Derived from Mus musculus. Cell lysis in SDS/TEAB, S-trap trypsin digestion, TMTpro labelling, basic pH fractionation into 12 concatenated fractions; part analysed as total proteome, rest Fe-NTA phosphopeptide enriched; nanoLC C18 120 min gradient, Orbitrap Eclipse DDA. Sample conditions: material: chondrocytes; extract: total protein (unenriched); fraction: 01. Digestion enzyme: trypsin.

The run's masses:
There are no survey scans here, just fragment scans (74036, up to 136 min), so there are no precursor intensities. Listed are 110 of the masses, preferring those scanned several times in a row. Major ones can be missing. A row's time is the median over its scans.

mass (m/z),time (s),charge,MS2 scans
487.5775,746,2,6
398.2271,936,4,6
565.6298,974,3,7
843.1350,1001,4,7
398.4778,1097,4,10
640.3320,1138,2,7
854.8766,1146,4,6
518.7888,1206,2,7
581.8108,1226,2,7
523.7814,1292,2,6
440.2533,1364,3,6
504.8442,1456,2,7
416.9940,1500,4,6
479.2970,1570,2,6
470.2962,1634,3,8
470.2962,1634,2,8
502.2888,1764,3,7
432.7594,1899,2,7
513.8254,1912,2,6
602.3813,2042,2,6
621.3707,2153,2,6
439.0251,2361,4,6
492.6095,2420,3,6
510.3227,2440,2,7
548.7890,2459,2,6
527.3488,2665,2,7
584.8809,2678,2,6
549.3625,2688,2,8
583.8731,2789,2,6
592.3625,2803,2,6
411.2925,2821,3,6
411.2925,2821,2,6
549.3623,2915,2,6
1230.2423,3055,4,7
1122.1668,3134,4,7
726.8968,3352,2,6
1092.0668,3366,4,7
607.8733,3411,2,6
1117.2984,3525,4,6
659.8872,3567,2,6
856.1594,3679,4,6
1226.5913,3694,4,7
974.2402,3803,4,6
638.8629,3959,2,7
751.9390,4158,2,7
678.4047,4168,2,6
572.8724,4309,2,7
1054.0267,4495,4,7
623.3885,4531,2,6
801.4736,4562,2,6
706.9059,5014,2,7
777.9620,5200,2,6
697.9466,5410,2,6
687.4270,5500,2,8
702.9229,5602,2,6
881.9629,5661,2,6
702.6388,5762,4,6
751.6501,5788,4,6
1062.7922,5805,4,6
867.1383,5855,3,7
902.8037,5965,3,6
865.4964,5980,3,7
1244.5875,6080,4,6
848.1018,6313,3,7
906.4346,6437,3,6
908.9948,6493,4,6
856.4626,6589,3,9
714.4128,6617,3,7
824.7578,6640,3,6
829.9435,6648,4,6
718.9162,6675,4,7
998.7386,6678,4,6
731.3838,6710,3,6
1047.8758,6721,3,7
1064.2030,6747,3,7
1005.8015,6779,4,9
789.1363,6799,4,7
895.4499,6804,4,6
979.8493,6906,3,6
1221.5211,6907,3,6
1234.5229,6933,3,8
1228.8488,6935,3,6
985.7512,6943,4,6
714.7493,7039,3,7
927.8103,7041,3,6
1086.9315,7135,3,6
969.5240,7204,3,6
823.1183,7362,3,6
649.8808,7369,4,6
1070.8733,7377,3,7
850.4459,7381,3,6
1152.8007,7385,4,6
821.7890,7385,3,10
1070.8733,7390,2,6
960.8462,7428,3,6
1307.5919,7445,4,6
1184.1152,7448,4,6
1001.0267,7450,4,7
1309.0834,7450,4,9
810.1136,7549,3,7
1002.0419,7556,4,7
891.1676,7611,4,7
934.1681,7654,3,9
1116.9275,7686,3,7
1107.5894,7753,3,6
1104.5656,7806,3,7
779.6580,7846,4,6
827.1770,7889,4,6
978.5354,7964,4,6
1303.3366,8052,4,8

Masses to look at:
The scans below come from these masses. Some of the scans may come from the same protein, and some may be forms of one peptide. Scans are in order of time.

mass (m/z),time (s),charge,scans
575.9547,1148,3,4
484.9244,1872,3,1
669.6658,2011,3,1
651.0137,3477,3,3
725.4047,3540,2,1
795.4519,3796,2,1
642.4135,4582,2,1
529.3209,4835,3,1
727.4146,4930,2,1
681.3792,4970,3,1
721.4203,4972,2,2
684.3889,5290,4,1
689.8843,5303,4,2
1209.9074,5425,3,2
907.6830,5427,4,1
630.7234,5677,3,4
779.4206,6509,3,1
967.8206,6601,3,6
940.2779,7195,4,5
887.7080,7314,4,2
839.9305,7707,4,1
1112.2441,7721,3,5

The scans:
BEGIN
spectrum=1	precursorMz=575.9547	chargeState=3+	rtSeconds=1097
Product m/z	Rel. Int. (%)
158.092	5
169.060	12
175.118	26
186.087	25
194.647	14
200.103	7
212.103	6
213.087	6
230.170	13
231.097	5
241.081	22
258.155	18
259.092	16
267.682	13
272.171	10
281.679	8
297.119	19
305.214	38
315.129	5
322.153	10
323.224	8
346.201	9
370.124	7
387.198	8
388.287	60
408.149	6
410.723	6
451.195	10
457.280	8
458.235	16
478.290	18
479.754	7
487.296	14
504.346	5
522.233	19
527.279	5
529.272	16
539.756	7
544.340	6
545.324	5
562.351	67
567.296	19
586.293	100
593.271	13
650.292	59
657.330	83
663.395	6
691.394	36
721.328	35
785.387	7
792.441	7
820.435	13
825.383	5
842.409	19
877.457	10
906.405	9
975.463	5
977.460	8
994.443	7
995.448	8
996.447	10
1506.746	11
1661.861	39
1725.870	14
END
Best hit: K[TMTpro]EEEGQAGAAEM[Oxidation]R, highly likely
Source protein: CDK5 regulatory subunit-associated protein 3 (Cdk5rap3, Q99LM2)
What each peak is:
ion	m/z
y1-NH3	158.092
y1	175.118
int(AGA)	200.103
y2-CH4SO	258.155
b2²⁺	281.679
int(EGQ-H2O)	297.119
whole tag	305.214
int(EGQ)	315.129
y2	322.153
b3²⁺	346.201
y3-CH4SO	387.198
b4²⁺	410.723
y3	451.195
y4-CH4SO	458.235
y4	522.233
y5-CH4SO	529.272
b2-H2O	544.340
b2-NH3	545.324
b2	562.351
b8²⁺	567.296
y6-CH4SO	586.293
y5	593.271
y6	650.292
y7-CH4SO	657.330
a3	663.395
b3	691.394
y7	721.328
y8-CH4SO	785.387
a4	792.441
b4	820.435
y9-CH4SO	842.409
b5	877.457
y9	906.405

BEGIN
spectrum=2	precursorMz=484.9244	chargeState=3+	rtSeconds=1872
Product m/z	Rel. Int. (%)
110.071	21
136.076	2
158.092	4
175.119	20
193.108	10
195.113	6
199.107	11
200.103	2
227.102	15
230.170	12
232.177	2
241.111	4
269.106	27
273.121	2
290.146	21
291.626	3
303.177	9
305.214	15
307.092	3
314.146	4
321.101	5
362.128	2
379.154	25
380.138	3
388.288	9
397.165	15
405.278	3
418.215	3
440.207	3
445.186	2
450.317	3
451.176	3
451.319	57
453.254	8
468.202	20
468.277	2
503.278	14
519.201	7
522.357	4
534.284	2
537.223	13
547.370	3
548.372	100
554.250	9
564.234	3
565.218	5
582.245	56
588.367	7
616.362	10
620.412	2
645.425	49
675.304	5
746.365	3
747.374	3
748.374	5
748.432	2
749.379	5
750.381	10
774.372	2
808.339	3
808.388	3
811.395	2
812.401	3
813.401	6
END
Best hit: HMQANPEPPK[TMTpro], almost certain
Source protein: Ras suppressor protein 1 (Rsu1, Q01730)
What each peak is:
ion	m/z
imm(H)	110.071
int(PP)	195.113
int(PE-CO)	199.107
int(QA)	200.103
int(PE)	227.102
a2	241.111
b2	269.106
b5²⁺	291.626
whole tag	305.214
int(QAN)	314.146
b3-H2O	379.154
b3-NH3	380.138
b3	397.165
a4	440.207
int(MQAN)	445.186
b4-NH3	451.176
y1	451.319
b4	468.202
y2	548.372
a5	554.250
b5-H2O	564.234
b5-NH3	565.218
b5	582.245
y3	645.425
b7	808.339

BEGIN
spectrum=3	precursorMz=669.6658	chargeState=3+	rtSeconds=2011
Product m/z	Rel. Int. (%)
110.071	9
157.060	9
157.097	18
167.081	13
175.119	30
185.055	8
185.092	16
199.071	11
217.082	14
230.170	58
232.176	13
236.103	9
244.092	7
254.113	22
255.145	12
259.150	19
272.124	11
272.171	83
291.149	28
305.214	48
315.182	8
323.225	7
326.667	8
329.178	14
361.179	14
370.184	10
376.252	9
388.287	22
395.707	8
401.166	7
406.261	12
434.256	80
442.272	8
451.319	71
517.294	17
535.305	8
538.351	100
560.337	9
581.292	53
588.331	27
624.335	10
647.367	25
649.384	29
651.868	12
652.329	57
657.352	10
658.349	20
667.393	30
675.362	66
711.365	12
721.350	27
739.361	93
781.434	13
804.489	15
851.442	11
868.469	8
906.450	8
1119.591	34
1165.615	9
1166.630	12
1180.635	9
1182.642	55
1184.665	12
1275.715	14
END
Best hit: [TMTpro]-EM[Oxidation]ASPSSESNESK[TMTpro], almost certain
Source protein: SEC23-interacting protein (Sec23ip, Q6NZC7)
What each peak is:
ion	m/z
int(SPS-H2O)	254.113
int(SPS)	272.124
whole tag	305.214
int(PSSE)	401.166
a1	406.261
b1	434.256
y1	451.319
b2-CH4SO	517.294
y2	538.351
b2	581.292
b3-CH4SO	588.331
a3	624.335
y3-H2O	649.384
b3	652.329
y3	667.393
b4-CH4SO	675.362
a4	711.365
b4-H2O	721.350
b4	739.361
y4	781.434
y5-NH3	851.442
y5	868.469

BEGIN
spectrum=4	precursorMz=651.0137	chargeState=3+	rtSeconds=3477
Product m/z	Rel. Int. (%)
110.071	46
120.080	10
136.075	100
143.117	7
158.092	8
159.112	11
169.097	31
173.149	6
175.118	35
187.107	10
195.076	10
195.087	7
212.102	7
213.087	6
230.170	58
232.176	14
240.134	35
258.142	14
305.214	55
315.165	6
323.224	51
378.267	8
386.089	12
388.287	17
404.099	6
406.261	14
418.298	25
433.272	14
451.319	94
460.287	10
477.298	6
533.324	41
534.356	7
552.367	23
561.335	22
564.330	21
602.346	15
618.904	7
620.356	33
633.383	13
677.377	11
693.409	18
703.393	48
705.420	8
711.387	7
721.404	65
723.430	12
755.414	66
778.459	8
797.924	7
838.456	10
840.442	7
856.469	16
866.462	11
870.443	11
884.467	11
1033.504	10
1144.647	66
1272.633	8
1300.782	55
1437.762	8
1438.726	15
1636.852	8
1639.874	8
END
Best hit: [TMTpro]-LDSTYQTN[Deamidated]GNTK[TMTpro], highly likely
Source protein: Torsin-1A-interacting protein 1 (Tor1aip1, Q921T2)
What each peak is:
ion	m/z
imm(Y)	136.075
whole tag	305.214
b1	418.298
y1	451.319
b2	533.324
y2-H2O	534.356
y2	552.367
b3-H2O	602.346
b3	620.356
a4	693.409
b4-H2O	703.393
y4-H2O	705.420
b4	721.404
y4	723.430
y5	838.456
a5	856.469
b5-H2O	866.462
b5	884.467

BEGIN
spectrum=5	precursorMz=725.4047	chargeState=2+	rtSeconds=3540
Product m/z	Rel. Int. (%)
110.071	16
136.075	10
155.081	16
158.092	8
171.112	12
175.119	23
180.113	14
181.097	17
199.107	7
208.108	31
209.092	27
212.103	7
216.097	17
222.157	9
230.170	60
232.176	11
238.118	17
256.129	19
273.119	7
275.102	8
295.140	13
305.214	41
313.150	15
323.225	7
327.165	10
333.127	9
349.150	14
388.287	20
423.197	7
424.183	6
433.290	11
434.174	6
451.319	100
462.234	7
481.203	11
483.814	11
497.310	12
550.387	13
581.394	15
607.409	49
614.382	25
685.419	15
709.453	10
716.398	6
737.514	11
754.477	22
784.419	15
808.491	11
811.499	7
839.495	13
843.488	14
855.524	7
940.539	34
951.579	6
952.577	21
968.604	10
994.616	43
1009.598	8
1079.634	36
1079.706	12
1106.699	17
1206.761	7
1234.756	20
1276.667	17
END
Best hit: QPSQGPTFGVK[TMTpro], almost certain
Source protein: Monofunctional C1-tetrahydrofolate synthase, mitochondrial (Mthfd1l, Q3V3R1)
What each peak is:
ion	m/z
b2-H2O	208.108
b2-NH3	209.092
int(GPT-H2O)	238.118
int(GPT)	256.129
int(SQG)	273.119
b3-H2O	295.140
whole tag	305.214
b3	313.150
b4-H2O	423.197
b4-NH3	424.183
y1	451.319
b5-NH3	481.203
y2	550.387
y3	607.409
precursor-H2O²⁺	716.398
y4	754.477
y5	855.524
y6	952.577
y7	1009.598

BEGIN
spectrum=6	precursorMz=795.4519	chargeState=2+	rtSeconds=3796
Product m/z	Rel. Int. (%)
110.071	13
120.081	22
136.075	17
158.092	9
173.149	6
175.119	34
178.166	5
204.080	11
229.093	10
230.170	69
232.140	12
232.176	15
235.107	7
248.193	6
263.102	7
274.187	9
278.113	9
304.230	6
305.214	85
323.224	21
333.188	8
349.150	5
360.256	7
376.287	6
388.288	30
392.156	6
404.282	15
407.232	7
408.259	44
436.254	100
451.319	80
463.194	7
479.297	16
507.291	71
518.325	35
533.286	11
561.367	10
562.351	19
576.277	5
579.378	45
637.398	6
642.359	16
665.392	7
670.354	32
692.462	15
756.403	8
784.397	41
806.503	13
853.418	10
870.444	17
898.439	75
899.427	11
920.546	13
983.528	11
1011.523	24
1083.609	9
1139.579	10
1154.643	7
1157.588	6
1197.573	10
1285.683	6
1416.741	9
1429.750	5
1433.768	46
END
Best hit: [TMTpro]-MAYNNIQK[TMTpro], almost certain
Source protein: Torsin-1A-interacting protein 1 (Tor1aip1, Q921T2)
What each peak is:
ion	m/z
imm(Y)	136.075
int(NN)	229.093
int(AY)	235.107
int(YN)	278.113
whole tag	305.214
int(AYN)	349.150
int(YNN)	392.156
a1	408.259
b1	436.254
y1	451.319
int(AYNN)	463.194
a2	479.297
b2	507.291
y2-H2O	561.367
y2-NH3	562.351
y2	579.378
a3	642.359
b3	670.354
y3	692.462
a4	756.403
b4	784.397
y4	806.503
a5	870.444
b5	898.439
y5	920.546
a6	983.528
b6	1011.523
y6	1083.609
b7	1139.579
y7	1154.643

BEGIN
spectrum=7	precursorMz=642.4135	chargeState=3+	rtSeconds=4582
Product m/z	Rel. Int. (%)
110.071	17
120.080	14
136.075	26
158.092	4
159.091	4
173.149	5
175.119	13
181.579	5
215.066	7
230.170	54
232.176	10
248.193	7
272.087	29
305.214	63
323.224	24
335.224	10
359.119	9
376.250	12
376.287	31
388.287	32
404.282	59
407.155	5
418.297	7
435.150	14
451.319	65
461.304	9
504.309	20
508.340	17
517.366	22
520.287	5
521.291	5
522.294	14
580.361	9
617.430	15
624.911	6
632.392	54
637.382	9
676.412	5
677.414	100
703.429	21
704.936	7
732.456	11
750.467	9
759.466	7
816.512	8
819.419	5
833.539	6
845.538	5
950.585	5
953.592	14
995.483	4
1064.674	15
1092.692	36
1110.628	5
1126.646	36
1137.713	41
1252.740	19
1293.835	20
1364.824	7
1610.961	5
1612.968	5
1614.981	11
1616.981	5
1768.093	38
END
Best hit: [TMTpro]-VLN[Deamidated]ALK[TMTpro]PEK[TMTpro], almost certain
Source protein: Monofunctional C1-tetrahydrofolate synthase, mitochondrial (Mthfd1l, Q3V3R1)
What each peak is:
ion	m/z
whole tag	305.214
a1	376.287
b1	404.282
y1	451.319
b2	517.366
y2	580.361
int(ALK[TMTpro])	617.430
b6²⁺	624.911
b3	632.392
y3	677.414
b4	703.429
y7²⁺	704.936
int(N[Deamidated]ALK[TMTpro])	732.456
b5	816.512
y4-NH3	1092.692
y6	1293.835

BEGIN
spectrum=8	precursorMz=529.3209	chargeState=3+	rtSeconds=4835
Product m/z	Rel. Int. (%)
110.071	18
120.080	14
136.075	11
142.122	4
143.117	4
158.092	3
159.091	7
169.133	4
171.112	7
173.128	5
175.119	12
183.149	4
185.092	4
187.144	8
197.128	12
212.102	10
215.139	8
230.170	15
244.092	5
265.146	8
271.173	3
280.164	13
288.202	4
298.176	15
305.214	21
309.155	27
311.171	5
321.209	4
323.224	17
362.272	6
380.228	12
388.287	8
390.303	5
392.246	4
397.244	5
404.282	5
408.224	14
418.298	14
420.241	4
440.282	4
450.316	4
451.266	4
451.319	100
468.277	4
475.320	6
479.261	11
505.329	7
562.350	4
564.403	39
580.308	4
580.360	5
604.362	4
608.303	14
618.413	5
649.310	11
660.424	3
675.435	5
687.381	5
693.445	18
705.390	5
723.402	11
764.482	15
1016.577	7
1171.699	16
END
Best hit: LTTVPPNVAELK[TMTpro], almost certain
Source protein: Ras suppressor protein 1 (Rsu1, Q01730)
What each peak is:
ion	m/z
a2	187.144
b2-H2O	197.128
b2	215.139
b3-H2O	298.176
whole tag	305.214
int(PPN)	309.155
int(PNV)	311.171
b4-H2O	397.244
int(VPPN)	408.224
y1	451.319
int(PPNVA)	479.261
y2	564.403
int(PPNVAE)	608.303
y3-H2O	675.435
y3	693.445
b7-H2O	705.390
b7	723.402
y4	764.482
y8	1171.699

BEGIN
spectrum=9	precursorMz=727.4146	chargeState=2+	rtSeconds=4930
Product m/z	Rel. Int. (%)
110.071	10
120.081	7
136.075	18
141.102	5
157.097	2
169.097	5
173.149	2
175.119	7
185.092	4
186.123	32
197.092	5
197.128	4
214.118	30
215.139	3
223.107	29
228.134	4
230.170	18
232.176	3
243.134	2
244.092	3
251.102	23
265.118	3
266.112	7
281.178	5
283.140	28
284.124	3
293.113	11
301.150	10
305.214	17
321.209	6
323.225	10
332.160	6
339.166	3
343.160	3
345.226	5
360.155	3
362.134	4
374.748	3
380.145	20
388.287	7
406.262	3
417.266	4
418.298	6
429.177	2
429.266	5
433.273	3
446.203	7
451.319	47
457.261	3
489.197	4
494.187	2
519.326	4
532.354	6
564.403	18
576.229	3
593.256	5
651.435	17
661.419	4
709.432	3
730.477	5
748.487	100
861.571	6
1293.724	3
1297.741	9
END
Best hit: NVSYEIPSLK[TMTpro], almost certain
Source protein: CDK5 regulatory subunit-associated protein 3 (Cdk5rap3, Q99LM2)
What each peak is:
ion	m/z
imm(Y)	136.075
int(PS-CO)	157.097
int(PS)	185.092
a2	186.123
b2-NH3	197.092
b2	214.118
int(EI-CO)	215.139
int(SY-CO)	223.107
int(EI)	243.134
int(SY)	251.102
int(YE-CO)	265.118
b3-H2O	283.140
b3-NH3	284.124
int(YE)	293.113
b3	301.150
whole tag	305.214
int(SYE-H2O)	362.134
int(SYE)	380.145
b4-H2O	446.203
y1	451.319
y2	564.403
b5-NH3	576.229
b5	593.256
y3	651.435
y4-H2O	730.477
y4	748.487
y5	861.571

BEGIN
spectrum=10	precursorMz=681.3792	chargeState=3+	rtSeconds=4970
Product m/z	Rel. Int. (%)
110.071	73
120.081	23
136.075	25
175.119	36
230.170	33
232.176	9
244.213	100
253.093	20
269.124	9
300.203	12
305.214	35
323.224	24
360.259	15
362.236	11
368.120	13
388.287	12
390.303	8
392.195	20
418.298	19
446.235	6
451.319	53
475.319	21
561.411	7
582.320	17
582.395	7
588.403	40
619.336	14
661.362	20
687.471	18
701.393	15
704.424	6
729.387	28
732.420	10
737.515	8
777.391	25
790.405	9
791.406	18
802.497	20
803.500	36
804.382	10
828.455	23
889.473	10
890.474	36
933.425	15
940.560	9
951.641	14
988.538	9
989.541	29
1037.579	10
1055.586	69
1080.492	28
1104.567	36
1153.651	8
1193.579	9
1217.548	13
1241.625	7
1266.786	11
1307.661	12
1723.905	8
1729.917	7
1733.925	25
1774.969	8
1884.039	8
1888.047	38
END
Best hit: [TMTpro]-LGLVDHDVVETSNLAR, almost certain
Source protein: Adenylyltransferase and sulfurtransferase MOCS3 (Mocs3, A2BDX3)
What each peak is:
ion	m/z
imm(H)	110.071
y1	175.119
whole tag	305.214
int(DHD)	368.120
a1	390.303
b1	418.298
b2	475.319
b3	588.403
y6	661.362
b4	687.471
y7	790.405
b5	802.497
y8	889.473
b14-NH3²⁺	890.474
y9	988.538
b8	1153.651

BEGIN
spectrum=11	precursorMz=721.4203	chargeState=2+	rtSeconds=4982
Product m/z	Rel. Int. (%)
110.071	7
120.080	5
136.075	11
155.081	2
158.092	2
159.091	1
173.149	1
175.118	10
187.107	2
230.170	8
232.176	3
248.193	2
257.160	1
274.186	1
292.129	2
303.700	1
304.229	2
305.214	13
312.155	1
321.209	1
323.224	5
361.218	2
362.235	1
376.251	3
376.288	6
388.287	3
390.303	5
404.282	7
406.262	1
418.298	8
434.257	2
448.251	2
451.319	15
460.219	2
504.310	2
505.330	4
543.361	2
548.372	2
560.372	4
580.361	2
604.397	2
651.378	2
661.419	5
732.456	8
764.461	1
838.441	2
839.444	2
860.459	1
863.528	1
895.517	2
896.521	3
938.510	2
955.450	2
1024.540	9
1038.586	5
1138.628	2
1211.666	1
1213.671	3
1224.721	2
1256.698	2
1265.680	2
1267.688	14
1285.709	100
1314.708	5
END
Best hit: [TMTpro]-LSVGAYVSSVR, almost certain
Source protein: SEC23-interacting protein (Sec23ip, Q6NZC7)
What each peak is:
ion	m/z
imm(Y)	136.075
y1-NH3	158.092
y1	175.118
y2-NH3	257.160
y2	274.186
int(GAY)	292.129
whole tag	305.214
y3	361.218
a1	390.303
b1	418.298
y4	448.251
b2	505.330
b3	604.397
b4	661.419
b5	732.456
y8	838.441
b6	895.517
y10	1024.540

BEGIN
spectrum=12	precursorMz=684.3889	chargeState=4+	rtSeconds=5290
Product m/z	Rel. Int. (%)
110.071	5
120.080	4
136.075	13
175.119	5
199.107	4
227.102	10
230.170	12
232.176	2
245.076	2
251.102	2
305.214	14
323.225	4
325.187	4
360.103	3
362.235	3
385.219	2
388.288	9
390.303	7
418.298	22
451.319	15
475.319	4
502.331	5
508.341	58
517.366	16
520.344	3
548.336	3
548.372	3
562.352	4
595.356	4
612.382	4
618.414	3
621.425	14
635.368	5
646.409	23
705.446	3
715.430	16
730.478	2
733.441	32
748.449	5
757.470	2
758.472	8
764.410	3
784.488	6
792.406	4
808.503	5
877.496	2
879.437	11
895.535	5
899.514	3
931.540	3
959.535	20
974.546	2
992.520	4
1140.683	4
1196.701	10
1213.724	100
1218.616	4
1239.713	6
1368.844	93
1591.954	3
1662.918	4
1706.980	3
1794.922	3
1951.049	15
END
Best hit: [TMTpro]-IVESPELSK[TMTpro]DEDYLGK[TMTpro], almost certain
Source protein: a variant or close relative of SEC23-interacting protein (Sec23ip, Q6NZC7)
What each peak is:
ion	m/z
imm(Y)	136.075
int(PE-CO)	199.107
int(PE)	227.102
int(DE)	245.076
whole tag	305.214
int(DED)	360.103
a1	390.303
b1	418.298
y1	451.319
int(SK[TMTpro]-H2O)	502.331
y2	508.341
b2	517.366
int(SK[TMTpro])	520.344
int(K[TMTpro]D)	548.336
a3	618.414
y3	621.425
int(SK[TMTpro]D)	635.368
b3	646.409
a4	705.446
b4-H2O	715.430
b4	733.441
int(LSK[TMTpro]D)	748.449
int(SK[TMTpro]DE)	764.410
y4	784.488
int(K[TMTpro]DED)	792.406
y5	899.514
a6	931.540
b6	959.535
int(PELSK[TMTpro]D)	974.546
b9	1591.954
y9	1662.918
b10	1706.980
b12	1951.049

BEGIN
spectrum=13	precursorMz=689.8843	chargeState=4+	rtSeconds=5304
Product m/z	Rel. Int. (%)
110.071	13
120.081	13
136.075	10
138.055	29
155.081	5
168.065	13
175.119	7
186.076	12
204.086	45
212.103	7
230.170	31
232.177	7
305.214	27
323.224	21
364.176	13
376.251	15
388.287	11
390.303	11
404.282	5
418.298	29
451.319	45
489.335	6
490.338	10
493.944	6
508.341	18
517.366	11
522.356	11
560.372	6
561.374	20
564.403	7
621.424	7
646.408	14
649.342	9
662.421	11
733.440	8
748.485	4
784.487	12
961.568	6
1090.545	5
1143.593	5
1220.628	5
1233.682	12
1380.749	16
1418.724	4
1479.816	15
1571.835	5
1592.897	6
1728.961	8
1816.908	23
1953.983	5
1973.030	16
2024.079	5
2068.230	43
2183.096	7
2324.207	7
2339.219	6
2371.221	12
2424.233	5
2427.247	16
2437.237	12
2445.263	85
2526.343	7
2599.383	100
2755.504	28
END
Compared with scan 12, this peptide measures about 21.98 Da heavier. Shared peaks include scan 12's b1, b2, b3, b4, y1, y2, y3 and y4. Moved by the same mass: that scan's b10 to 1728.961, b12 to 1973.030.
Best hit: [TMTpro]-IVESPELSK[TMTpro]DEDYLGK[TMTpro], carrying a sodium ion in place of a proton (+21.982 Da) at an undetermined site, highly likely
Source protein: a variant or close relative of SEC23-interacting protein (Sec23ip, Q6NZC7)
What each peak is:
ion	m/z
imm(Y)	136.075
whole tag	305.214
a1	390.303
b1	418.298
y1	451.319
y2	508.341
b2	517.366
y3	621.424
b3	646.408
b4	733.440
y4	784.487
b10	1728.961
b12	1973.030
y12	2024.079
y15	2339.219

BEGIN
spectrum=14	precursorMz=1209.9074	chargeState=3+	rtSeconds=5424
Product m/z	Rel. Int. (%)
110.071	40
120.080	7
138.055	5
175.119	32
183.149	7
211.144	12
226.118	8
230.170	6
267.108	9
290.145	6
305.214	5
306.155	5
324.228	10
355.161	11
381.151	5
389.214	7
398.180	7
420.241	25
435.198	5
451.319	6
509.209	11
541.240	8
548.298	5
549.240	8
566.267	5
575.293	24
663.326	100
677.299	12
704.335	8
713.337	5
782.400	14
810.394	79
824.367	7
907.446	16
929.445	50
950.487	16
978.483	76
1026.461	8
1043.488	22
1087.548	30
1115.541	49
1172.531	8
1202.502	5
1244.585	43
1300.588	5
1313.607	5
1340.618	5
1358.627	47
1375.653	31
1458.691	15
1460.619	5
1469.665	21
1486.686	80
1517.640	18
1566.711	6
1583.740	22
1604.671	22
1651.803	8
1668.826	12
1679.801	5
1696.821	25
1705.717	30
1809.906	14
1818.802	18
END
Best hit: [TMTpro]-DQDFPAHENQPLLLTSGC[Carbamidomethyl]QENPQEWVDR, almost certain
Source protein: Torsin-1A-interacting protein 1 (Tor1aip1, Q921T2) (or a close relative)
What each peak is:
ion	m/z
imm(H)	110.071
imm(F)	120.080
y1	175.119
int(PL-CO)	183.149
int(PL)	211.144
int(QP)	226.118
int(HE)	267.108
y2	290.145
whole tag	305.214
int(PAH)	306.155
int(PLL)	324.228
int(PQE)	355.161
int(HEN)	381.151
y3	389.214
b1	420.241
int(PAHE)	435.198
int(HENQ)	509.209
int(PQEW)	541.240
b2	548.298
int(PAHEN)	549.240
y4	575.293
b3	663.326
int(PAHENQ)	677.299
y5	704.335
a4	782.400
b4	810.394
b5	907.446
y7	929.445
a6	950.487
b6	978.483
y8-NH3	1026.461
y8	1043.488
a7	1087.548
b7	1115.541
y9	1172.531
b8	1244.585
y10	1300.588
b9-H2O	1340.618
b9	1358.627
a10	1458.691
y11	1460.619
b10-NH3	1469.665
b10	1486.686
y12	1517.640
b11-NH3	1566.711
b11	1583.740
y13	1604.671
a12	1668.826
b12-NH3	1679.801
b12	1696.821
y14	1705.717
b13	1809.906
y15	1818.802

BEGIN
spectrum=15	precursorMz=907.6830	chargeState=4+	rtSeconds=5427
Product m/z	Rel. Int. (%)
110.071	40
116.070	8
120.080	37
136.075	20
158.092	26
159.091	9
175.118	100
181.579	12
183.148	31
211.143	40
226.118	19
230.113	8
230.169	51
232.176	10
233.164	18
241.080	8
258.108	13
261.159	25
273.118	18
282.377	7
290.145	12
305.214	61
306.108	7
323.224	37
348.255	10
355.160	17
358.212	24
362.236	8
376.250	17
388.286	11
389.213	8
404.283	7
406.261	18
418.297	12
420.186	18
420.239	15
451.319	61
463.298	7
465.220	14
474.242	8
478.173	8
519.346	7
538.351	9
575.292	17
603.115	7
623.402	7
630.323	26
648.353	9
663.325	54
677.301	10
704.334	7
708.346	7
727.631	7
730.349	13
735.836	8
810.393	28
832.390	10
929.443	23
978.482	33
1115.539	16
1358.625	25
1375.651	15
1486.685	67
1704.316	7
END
Same neutral mass as scan 14, in a different charge state and at about the same time. The peaks in common include scan 14's b9, b10, y1, y2, y3, y4, y5 and y7.
Best hit: [TMTpro]-DQDFPAHENQPLLLTSGC[Carbamidomethyl]QENPQEWVDR, almost certain
Source protein: Torsin-1A-interacting protein 1 (Tor1aip1, Q921T2) (or a close relative)
What each peak is:
ion	m/z
imm(H)	110.071
imm(F)	120.080
y1-NH3	158.092
imm(W)	159.091
y1	175.118
int(PL-CO)	183.148
int(PL)	211.143
int(QP)	226.118
int(QE-CO)	230.113
int(QE)	258.108
y2-NH3	273.118
y2	290.145
whole tag	305.214
int(PQE)	355.160
y3	389.213
b1	420.239
y4	575.292
b3	663.325
int(PAHENQ)	677.301
y5	704.334
b4	810.393
y6	832.390
y7	929.443
b6	978.482
b7	1115.539
b9	1358.625
b10	1486.685

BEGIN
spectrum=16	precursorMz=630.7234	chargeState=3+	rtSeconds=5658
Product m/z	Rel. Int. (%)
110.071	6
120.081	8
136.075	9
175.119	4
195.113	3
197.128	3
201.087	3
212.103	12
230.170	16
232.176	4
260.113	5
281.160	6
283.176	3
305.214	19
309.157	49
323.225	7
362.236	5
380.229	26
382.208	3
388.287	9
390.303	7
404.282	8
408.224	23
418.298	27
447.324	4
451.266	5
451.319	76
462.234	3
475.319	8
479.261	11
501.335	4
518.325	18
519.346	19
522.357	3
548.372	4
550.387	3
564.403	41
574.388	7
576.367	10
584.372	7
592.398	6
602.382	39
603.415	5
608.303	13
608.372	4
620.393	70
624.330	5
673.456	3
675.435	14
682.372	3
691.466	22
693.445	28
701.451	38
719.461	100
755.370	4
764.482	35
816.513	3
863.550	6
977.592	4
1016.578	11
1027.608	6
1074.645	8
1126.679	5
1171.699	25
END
Against scan 8, the neutral mass is about 304.21 Da heavier. Shared peaks include scan 8's y1, y2, y3, y4 and y8. Shifted by that mass: scan 8's b2 to 519.346, b7 to 1027.608.
Best hit: [TMTpro]-LTTVPPNVAELK[TMTpro], almost certain
Source protein: Ras suppressor protein 1 (Rsu1, Q01730)
What each peak is:
ion	m/z
int(PP)	195.113
int(VP)	197.128
int(AE)	201.087
int(PN)	212.103
whole tag	305.214
int(PPN)	309.157
int(PNVA)	382.208
a1	390.303
int(VPPN)	408.224
b1	418.298
y1	451.319
int(PPNVA)	479.261
b2-H2O	501.335
b2	519.346
y2	564.403
a3	592.398
b3-H2O	602.382
int(PPNVAE)	608.303
b3	620.393
int(PNVAEL)	624.330
y3-H2O	675.435
a4	691.466
y3	693.445
b4-H2O	701.451
b4	719.461
y4	764.482
b5	816.513
y5	863.550
y6	977.592
b7	1027.608
y7	1074.645
b8	1126.679
y8	1171.699

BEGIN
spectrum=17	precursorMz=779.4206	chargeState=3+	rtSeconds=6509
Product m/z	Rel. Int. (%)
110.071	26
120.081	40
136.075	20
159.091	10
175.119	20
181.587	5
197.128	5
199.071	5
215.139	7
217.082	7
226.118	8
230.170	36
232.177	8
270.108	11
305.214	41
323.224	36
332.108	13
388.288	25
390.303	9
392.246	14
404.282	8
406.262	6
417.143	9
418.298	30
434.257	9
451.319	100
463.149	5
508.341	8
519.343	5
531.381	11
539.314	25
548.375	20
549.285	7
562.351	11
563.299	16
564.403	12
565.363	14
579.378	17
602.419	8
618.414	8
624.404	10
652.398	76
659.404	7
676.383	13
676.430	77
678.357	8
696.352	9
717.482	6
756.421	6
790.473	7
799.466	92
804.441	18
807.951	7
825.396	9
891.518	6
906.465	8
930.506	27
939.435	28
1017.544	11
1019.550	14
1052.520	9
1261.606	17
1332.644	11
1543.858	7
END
Best hit: [TMTpro]-SFIFMSEDALTNPQK[TMTpro], almost certain
Source protein: Cotranscriptional regulator ARB2A (Arb2a, Q3TNH5)
What each peak is:
ion	m/z
imm(F)	120.081
int(LT-H2O)	197.128
int(SE-H2O)	199.071
int(LT)	215.139
int(SE)	217.082
int(PQ)	226.118
whole tag	305.214
int(SED)	332.108
b1	392.246
y1	451.319
int(MSED)	463.149
b2	539.314
y2-NH3	562.351
y2	579.378
a3	624.404
b3	652.398
y3-NH3	659.404
y3	676.430
y4	790.473
b4	799.466
y5	891.518
b5	930.506
b6	1017.544
b8	1261.606
b9	1332.644
Probably co-isolated: [TMTpro]-EEIQPGDM[Oxidation]VIIDQFIDR, 3+, precursor 780.07. Ions: y1 175.119, b2 563.299, b3 676.383, y5 678.357, b4 804.441, y7 906.465, y8 1019.550

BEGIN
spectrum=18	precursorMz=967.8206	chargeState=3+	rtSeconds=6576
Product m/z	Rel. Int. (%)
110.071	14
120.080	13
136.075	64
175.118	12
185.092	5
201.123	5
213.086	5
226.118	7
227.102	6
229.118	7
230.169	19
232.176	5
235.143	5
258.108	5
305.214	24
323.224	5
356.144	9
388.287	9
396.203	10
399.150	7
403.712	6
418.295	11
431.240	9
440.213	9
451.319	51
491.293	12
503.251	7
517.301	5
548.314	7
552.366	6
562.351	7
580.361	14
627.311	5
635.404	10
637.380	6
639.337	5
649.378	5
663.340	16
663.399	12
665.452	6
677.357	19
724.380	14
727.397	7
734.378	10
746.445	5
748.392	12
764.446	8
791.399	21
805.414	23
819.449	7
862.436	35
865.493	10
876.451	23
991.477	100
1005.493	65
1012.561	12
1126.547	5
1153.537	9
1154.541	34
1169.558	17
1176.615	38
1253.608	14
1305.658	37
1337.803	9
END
Best hit: [TMTpro]-RGIDDSLDEIPDGEMPQVDHLVF, less likely
Source protein: SEC23-interacting protein (Sec23ip, Q6NZC7), if the peptide is right
What each peak is:
ion	m/z
imm(H)	110.071
imm(F)	120.080
whole tag	305.214
b5²⁺	431.240
y11-H2O²⁺	627.311
b4	746.445
b8	1176.615
y11-H2O	1253.608
b9	1305.658

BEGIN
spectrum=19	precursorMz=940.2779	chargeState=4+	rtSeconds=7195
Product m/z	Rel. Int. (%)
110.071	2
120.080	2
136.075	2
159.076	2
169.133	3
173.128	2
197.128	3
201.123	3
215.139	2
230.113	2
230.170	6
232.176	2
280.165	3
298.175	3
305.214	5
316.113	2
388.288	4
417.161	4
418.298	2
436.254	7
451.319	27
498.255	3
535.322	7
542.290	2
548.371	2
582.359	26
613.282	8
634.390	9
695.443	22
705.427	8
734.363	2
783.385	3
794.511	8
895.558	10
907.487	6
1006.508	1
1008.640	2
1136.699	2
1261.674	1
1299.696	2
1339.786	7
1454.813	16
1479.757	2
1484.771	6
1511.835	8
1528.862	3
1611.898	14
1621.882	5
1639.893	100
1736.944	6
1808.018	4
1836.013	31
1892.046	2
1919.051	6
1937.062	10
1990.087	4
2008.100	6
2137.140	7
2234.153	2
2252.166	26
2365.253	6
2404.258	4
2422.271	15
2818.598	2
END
Best hit: [TMTpro]-MVVASDK[TMTpro]DGQPVTAEDLGVTGALTVLMK[TMTpro], almost certain
Source protein: Monofunctional C1-tetrahydrofolate synthase, mitochondrial (Mthfd1l, Q3V3R1)
What each peak is:
ion	m/z
int(AS)	159.076
int(PV-CO)	169.133
int(VT-CO)	173.128
int(PV)	197.128
int(VT)	201.123
int(LT)	215.139
int(TGA)	230.113
int(PVT-H2O)	280.165
int(PVT)	298.175
whole tag	305.214
int(AED)	316.113
int(TAED)	417.161
b1	436.254
y1	451.319
int(PVTAE)	498.255
b2	535.322
y2	582.359
int(PVTAED)	613.282
b3	634.390
y3	695.443
b4	705.427
y4	794.511
y5	895.558
b6	907.487
y6	1008.640
y8	1136.699
b7	1339.786
b8	1454.813
b9	1511.835
a10	1611.898
b10-H2O	1621.882
b10	1639.893
b11	1736.944
a12	1808.018
b12	1836.013
b13-H2O	1919.051
b13	1937.062
b14-H2O	1990.087
b14	2008.100
b15	2137.140
b16-H2O	2234.153
b16	2252.166
b17	2365.253
b18-H2O	2404.258
b18	2422.271

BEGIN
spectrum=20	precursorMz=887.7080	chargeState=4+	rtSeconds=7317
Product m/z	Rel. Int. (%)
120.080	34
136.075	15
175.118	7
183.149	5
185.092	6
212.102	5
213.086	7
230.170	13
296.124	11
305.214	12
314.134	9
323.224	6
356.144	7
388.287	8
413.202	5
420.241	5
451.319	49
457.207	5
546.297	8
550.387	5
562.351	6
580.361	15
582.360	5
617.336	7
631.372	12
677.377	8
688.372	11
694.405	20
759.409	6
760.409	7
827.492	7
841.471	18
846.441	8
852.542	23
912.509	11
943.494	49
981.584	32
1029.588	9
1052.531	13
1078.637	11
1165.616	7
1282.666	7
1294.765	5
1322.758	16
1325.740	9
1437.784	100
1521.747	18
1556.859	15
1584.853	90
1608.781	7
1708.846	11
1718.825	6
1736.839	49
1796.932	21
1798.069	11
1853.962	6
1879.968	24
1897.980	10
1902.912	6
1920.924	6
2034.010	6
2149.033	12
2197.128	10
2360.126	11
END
Best hit: [TMTpro]-K[TMTpro]DEPPFDFPDTLEGFEYAFNEK[TMTpro], almost certain
Source protein: Cotranscriptional regulator ARB2A (Arb2a, Q3TNH5)
What each peak is:
ion	m/z
imm(F)	120.080
imm(Y)	136.075
int(PD-CO)	185.092
int(PD)	213.086
int(PDT-H2O)	296.124
whole tag	305.214
int(PDT)	314.134
y1	451.319
int(PPFD)	457.207
y2-H2O	562.351
y2	580.361
y3-NH3	677.377
y3	694.405
y4	841.471
b2	852.542
y5	912.509
b3	981.584
b4	1078.637
a6	1294.765
b6	1322.758
b7	1437.784
a8	1556.859
b8	1584.853
b10	1796.932
b11-H2O	1879.968
b11	1897.980
b14	2197.128

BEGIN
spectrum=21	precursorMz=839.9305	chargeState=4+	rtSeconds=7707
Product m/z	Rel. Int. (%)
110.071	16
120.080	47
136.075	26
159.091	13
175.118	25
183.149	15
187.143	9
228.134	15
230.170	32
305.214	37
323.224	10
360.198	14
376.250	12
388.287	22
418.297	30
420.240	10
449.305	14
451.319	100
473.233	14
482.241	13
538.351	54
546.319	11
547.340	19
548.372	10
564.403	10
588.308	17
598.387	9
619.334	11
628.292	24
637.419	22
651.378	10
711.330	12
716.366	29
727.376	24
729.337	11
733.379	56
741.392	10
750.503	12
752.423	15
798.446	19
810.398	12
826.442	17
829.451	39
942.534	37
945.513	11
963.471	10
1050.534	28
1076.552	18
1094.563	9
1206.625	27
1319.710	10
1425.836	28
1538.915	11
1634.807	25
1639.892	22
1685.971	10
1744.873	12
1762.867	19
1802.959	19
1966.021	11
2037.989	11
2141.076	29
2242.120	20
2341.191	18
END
Best hit: [TMTpro]-AENNPWVTPIADQFQLGVSHVFEYIR + a sodium ion in place of a proton (+21.982 Da) (site open), highly likely
Source protein: Ras suppressor protein 1 (Rsu1, Q01730)
What each peak is:
ion	m/z
imm(H)	110.071
imm(F)	120.080
imm(Y)	136.075
imm(W)	159.091
y1	175.118
whole tag	305.214
b1	376.250
b3	619.334
y5	727.376
b4	733.379
y6	826.442
y8	1050.534
y10	1206.625
y11	1319.710
b12	1634.807
b13	1762.867
b15	2037.989
y18	2141.076
y19	2242.120
y20	2341.191

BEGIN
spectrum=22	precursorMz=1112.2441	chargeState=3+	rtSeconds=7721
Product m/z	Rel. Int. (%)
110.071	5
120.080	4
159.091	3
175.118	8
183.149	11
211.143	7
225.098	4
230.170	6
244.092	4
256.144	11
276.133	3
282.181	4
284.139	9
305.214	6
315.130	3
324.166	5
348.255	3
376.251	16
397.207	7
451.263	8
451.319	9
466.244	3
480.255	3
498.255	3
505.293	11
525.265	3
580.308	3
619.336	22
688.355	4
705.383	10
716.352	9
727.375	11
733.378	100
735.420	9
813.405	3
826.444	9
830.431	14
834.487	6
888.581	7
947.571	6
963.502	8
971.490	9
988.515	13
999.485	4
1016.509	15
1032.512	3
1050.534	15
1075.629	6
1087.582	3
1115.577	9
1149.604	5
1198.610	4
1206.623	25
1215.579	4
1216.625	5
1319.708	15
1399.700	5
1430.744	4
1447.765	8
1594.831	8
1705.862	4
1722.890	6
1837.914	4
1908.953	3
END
Relative to scan 21, this peptide measures about 21.98 Da lighter. The peaks in common include scan 21's b3, b4, y1, y5, y6, y8, y10 and y11.
Best hit: [TMTpro]-AENNPWVTPIADQFQLGVSHVFEYIR, almost certain
Source protein: Ras suppressor protein 1 (Rsu1, Q01730)
What each peak is:
ion	m/z
imm(H)	110.071
imm(F)	120.080
imm(W)	159.091
y1	175.118
int(PI-CO)	183.149
int(PI)	211.143
int(SH)	225.098
int(EN)	244.092
int(PW-CO)	256.144
int(QF)	276.133
int(PIA)	282.181
int(PW)	284.139
whole tag	305.214
int(ADQ)	315.130
int(VSH)	324.166
a1	348.255
b1	376.251
int(PIAD)	397.207
y3	451.263
b2	505.293
int(PIADQ)	525.265
y4	580.308
b3	619.336
a4	705.383
b4-NH3	716.352
y5	727.375
b4	733.378
b5-NH3	813.405
y6	826.444
b5	830.431
y7	963.502
a6	988.515
b6-NH3	999.485
b6	1016.509
y8	1050.534
a7	1087.582
b7	1115.577
y9	1149.604
b8-H2O	1198.610
y10	1206.623
b8	1216.625
y11	1319.708
y12-NH3	1430.744
y12	1447.765
y13	1594.831
y14-NH3	1705.862
y14	1722.890
y15	1837.914
y16	1908.953

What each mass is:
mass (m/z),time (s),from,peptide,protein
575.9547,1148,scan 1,K[TMTpro]EEEGQAGAAEM[Oxidation]R,Cdk5rap3
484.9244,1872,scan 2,HMQANPEPPK[TMTpro],Rsu1
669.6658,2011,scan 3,[TMTpro]-EM[Oxidation]ASPSSESNESK[TMTpro],Sec23ip
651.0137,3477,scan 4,[TMTpro]-LDSTYQTN[Deamidated]GNTK[TMTpro],Tor1aip1
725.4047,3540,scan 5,QPSQGPTFGVK[TMTpro],Mthfd1l
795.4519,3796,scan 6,[TMTpro]-MAYNNIQK[TMTpro],Tor1aip1
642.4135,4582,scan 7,[TMTpro]-VLN[Deamidated]ALK[TMTpro]PEK[TMTpro],Mthfd1l
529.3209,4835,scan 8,LTTVPPNVAELK[TMTpro],Rsu1
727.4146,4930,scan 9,NVSYEIPSLK[TMTpro],Cdk5rap3
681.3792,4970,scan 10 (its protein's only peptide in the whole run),[TMTpro]-LGLVDHDVVETSNLAR,Mocs3 (rests on one peptide)
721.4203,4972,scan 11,[TMTpro]-LSVGAYVSSVR,Sec23ip
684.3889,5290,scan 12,[TMTpro]-IVESPELSK[TMTpro]DEDYLGK[TMTpro],a variant or close relative of Sec23ip
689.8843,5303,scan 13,"[TMTpro]-IVESPELSK[TMTpro]DEDYLGK[TMTpro] plus a sodium ion in place of a proton (+21.982 Da), site not determined",a variant or close relative of Sec23ip
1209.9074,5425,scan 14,[TMTpro]-DQDFPAHENQPLLLTSGC[Carbamidomethyl]QENPQEWVDR,Tor1aip1 (or a close relative)
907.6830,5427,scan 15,[TMTpro]-DQDFPAHENQPLLLTSGC[Carbamidomethyl]QENPQEWVDR,Tor1aip1 (or a close relative)
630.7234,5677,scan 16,[TMTpro]-LTTVPPNVAELK[TMTpro],Rsu1
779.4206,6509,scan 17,[TMTpro]-SFIFMSEDALTNPQK[TMTpro],Arb2a
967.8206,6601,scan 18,[TMTpro]-RGIDDSLDEIPDGEMPQVDHLVF (only a guess),"Sec23ip, if the peptide is right"
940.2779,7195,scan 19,[TMTpro]-MVVASDK[TMTpro]DGQPVTAEDLGVTGALTVLMK[TMTpro],Mthfd1l
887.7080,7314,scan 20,[TMTpro]-K[TMTpro]DEPPFDFPDTLEGFEYAFNEK[TMTpro],Arb2a
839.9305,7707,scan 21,"[TMTpro]-AENNPWVTPIADQFQLGVSHVFEYIR, carrying a sodium ion in place of a proton (+21.982 Da) at an undetermined site",Rsu1
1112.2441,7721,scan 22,[TMTpro]-AENNPWVTPIADQFQLGVSHVFEYIR,Rsu1

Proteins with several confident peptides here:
- Scans 1 and 9: 2 peptides of CDK5 regulatory subunit-associated protein 3 (Cdk5rap3, Q99LM2). These scans cover residues 121-130 and 146-158 of its 503 residues.
- Scans 2, 8, 16, 21 and 22: 3 peptides of Ras suppressor protein 1 (Rsu1, Q01730). These scans cover residues 52-63, 213-238 and 249-258 of its 277 residues.
- Scans 3, 11, 12 and 13: 3 peptides of SEC23-interacting protein (Sec23ip, Q6NZC7) or of its close relatives. Scan 18 may belong here too.
- Scans 4, 6, 14 and 15: 3 peptides of Torsin-1A-interacting protein 1 (Tor1aip1, Q921T2). These scans cover residues 204-215, 279-306 and 314-321 of its 595 residues. 1 of the peptides could also come from a close relative.
- Scans 5, 7 and 19: 3 peptides of Monofunctional C1-tetrahydrofolate synthase, mitochondrial (Mthfd1l, Q3V3R1). These scans cover residues 168-176, 453-463 and 631-658 of its 977 residues.
- Scans 17 and 20: 2 peptides of Cotranscriptional regulator ARB2A (Arb2a, Q3TNH5). These scans cover residues 49-70 and 135-149 of its 417 residues.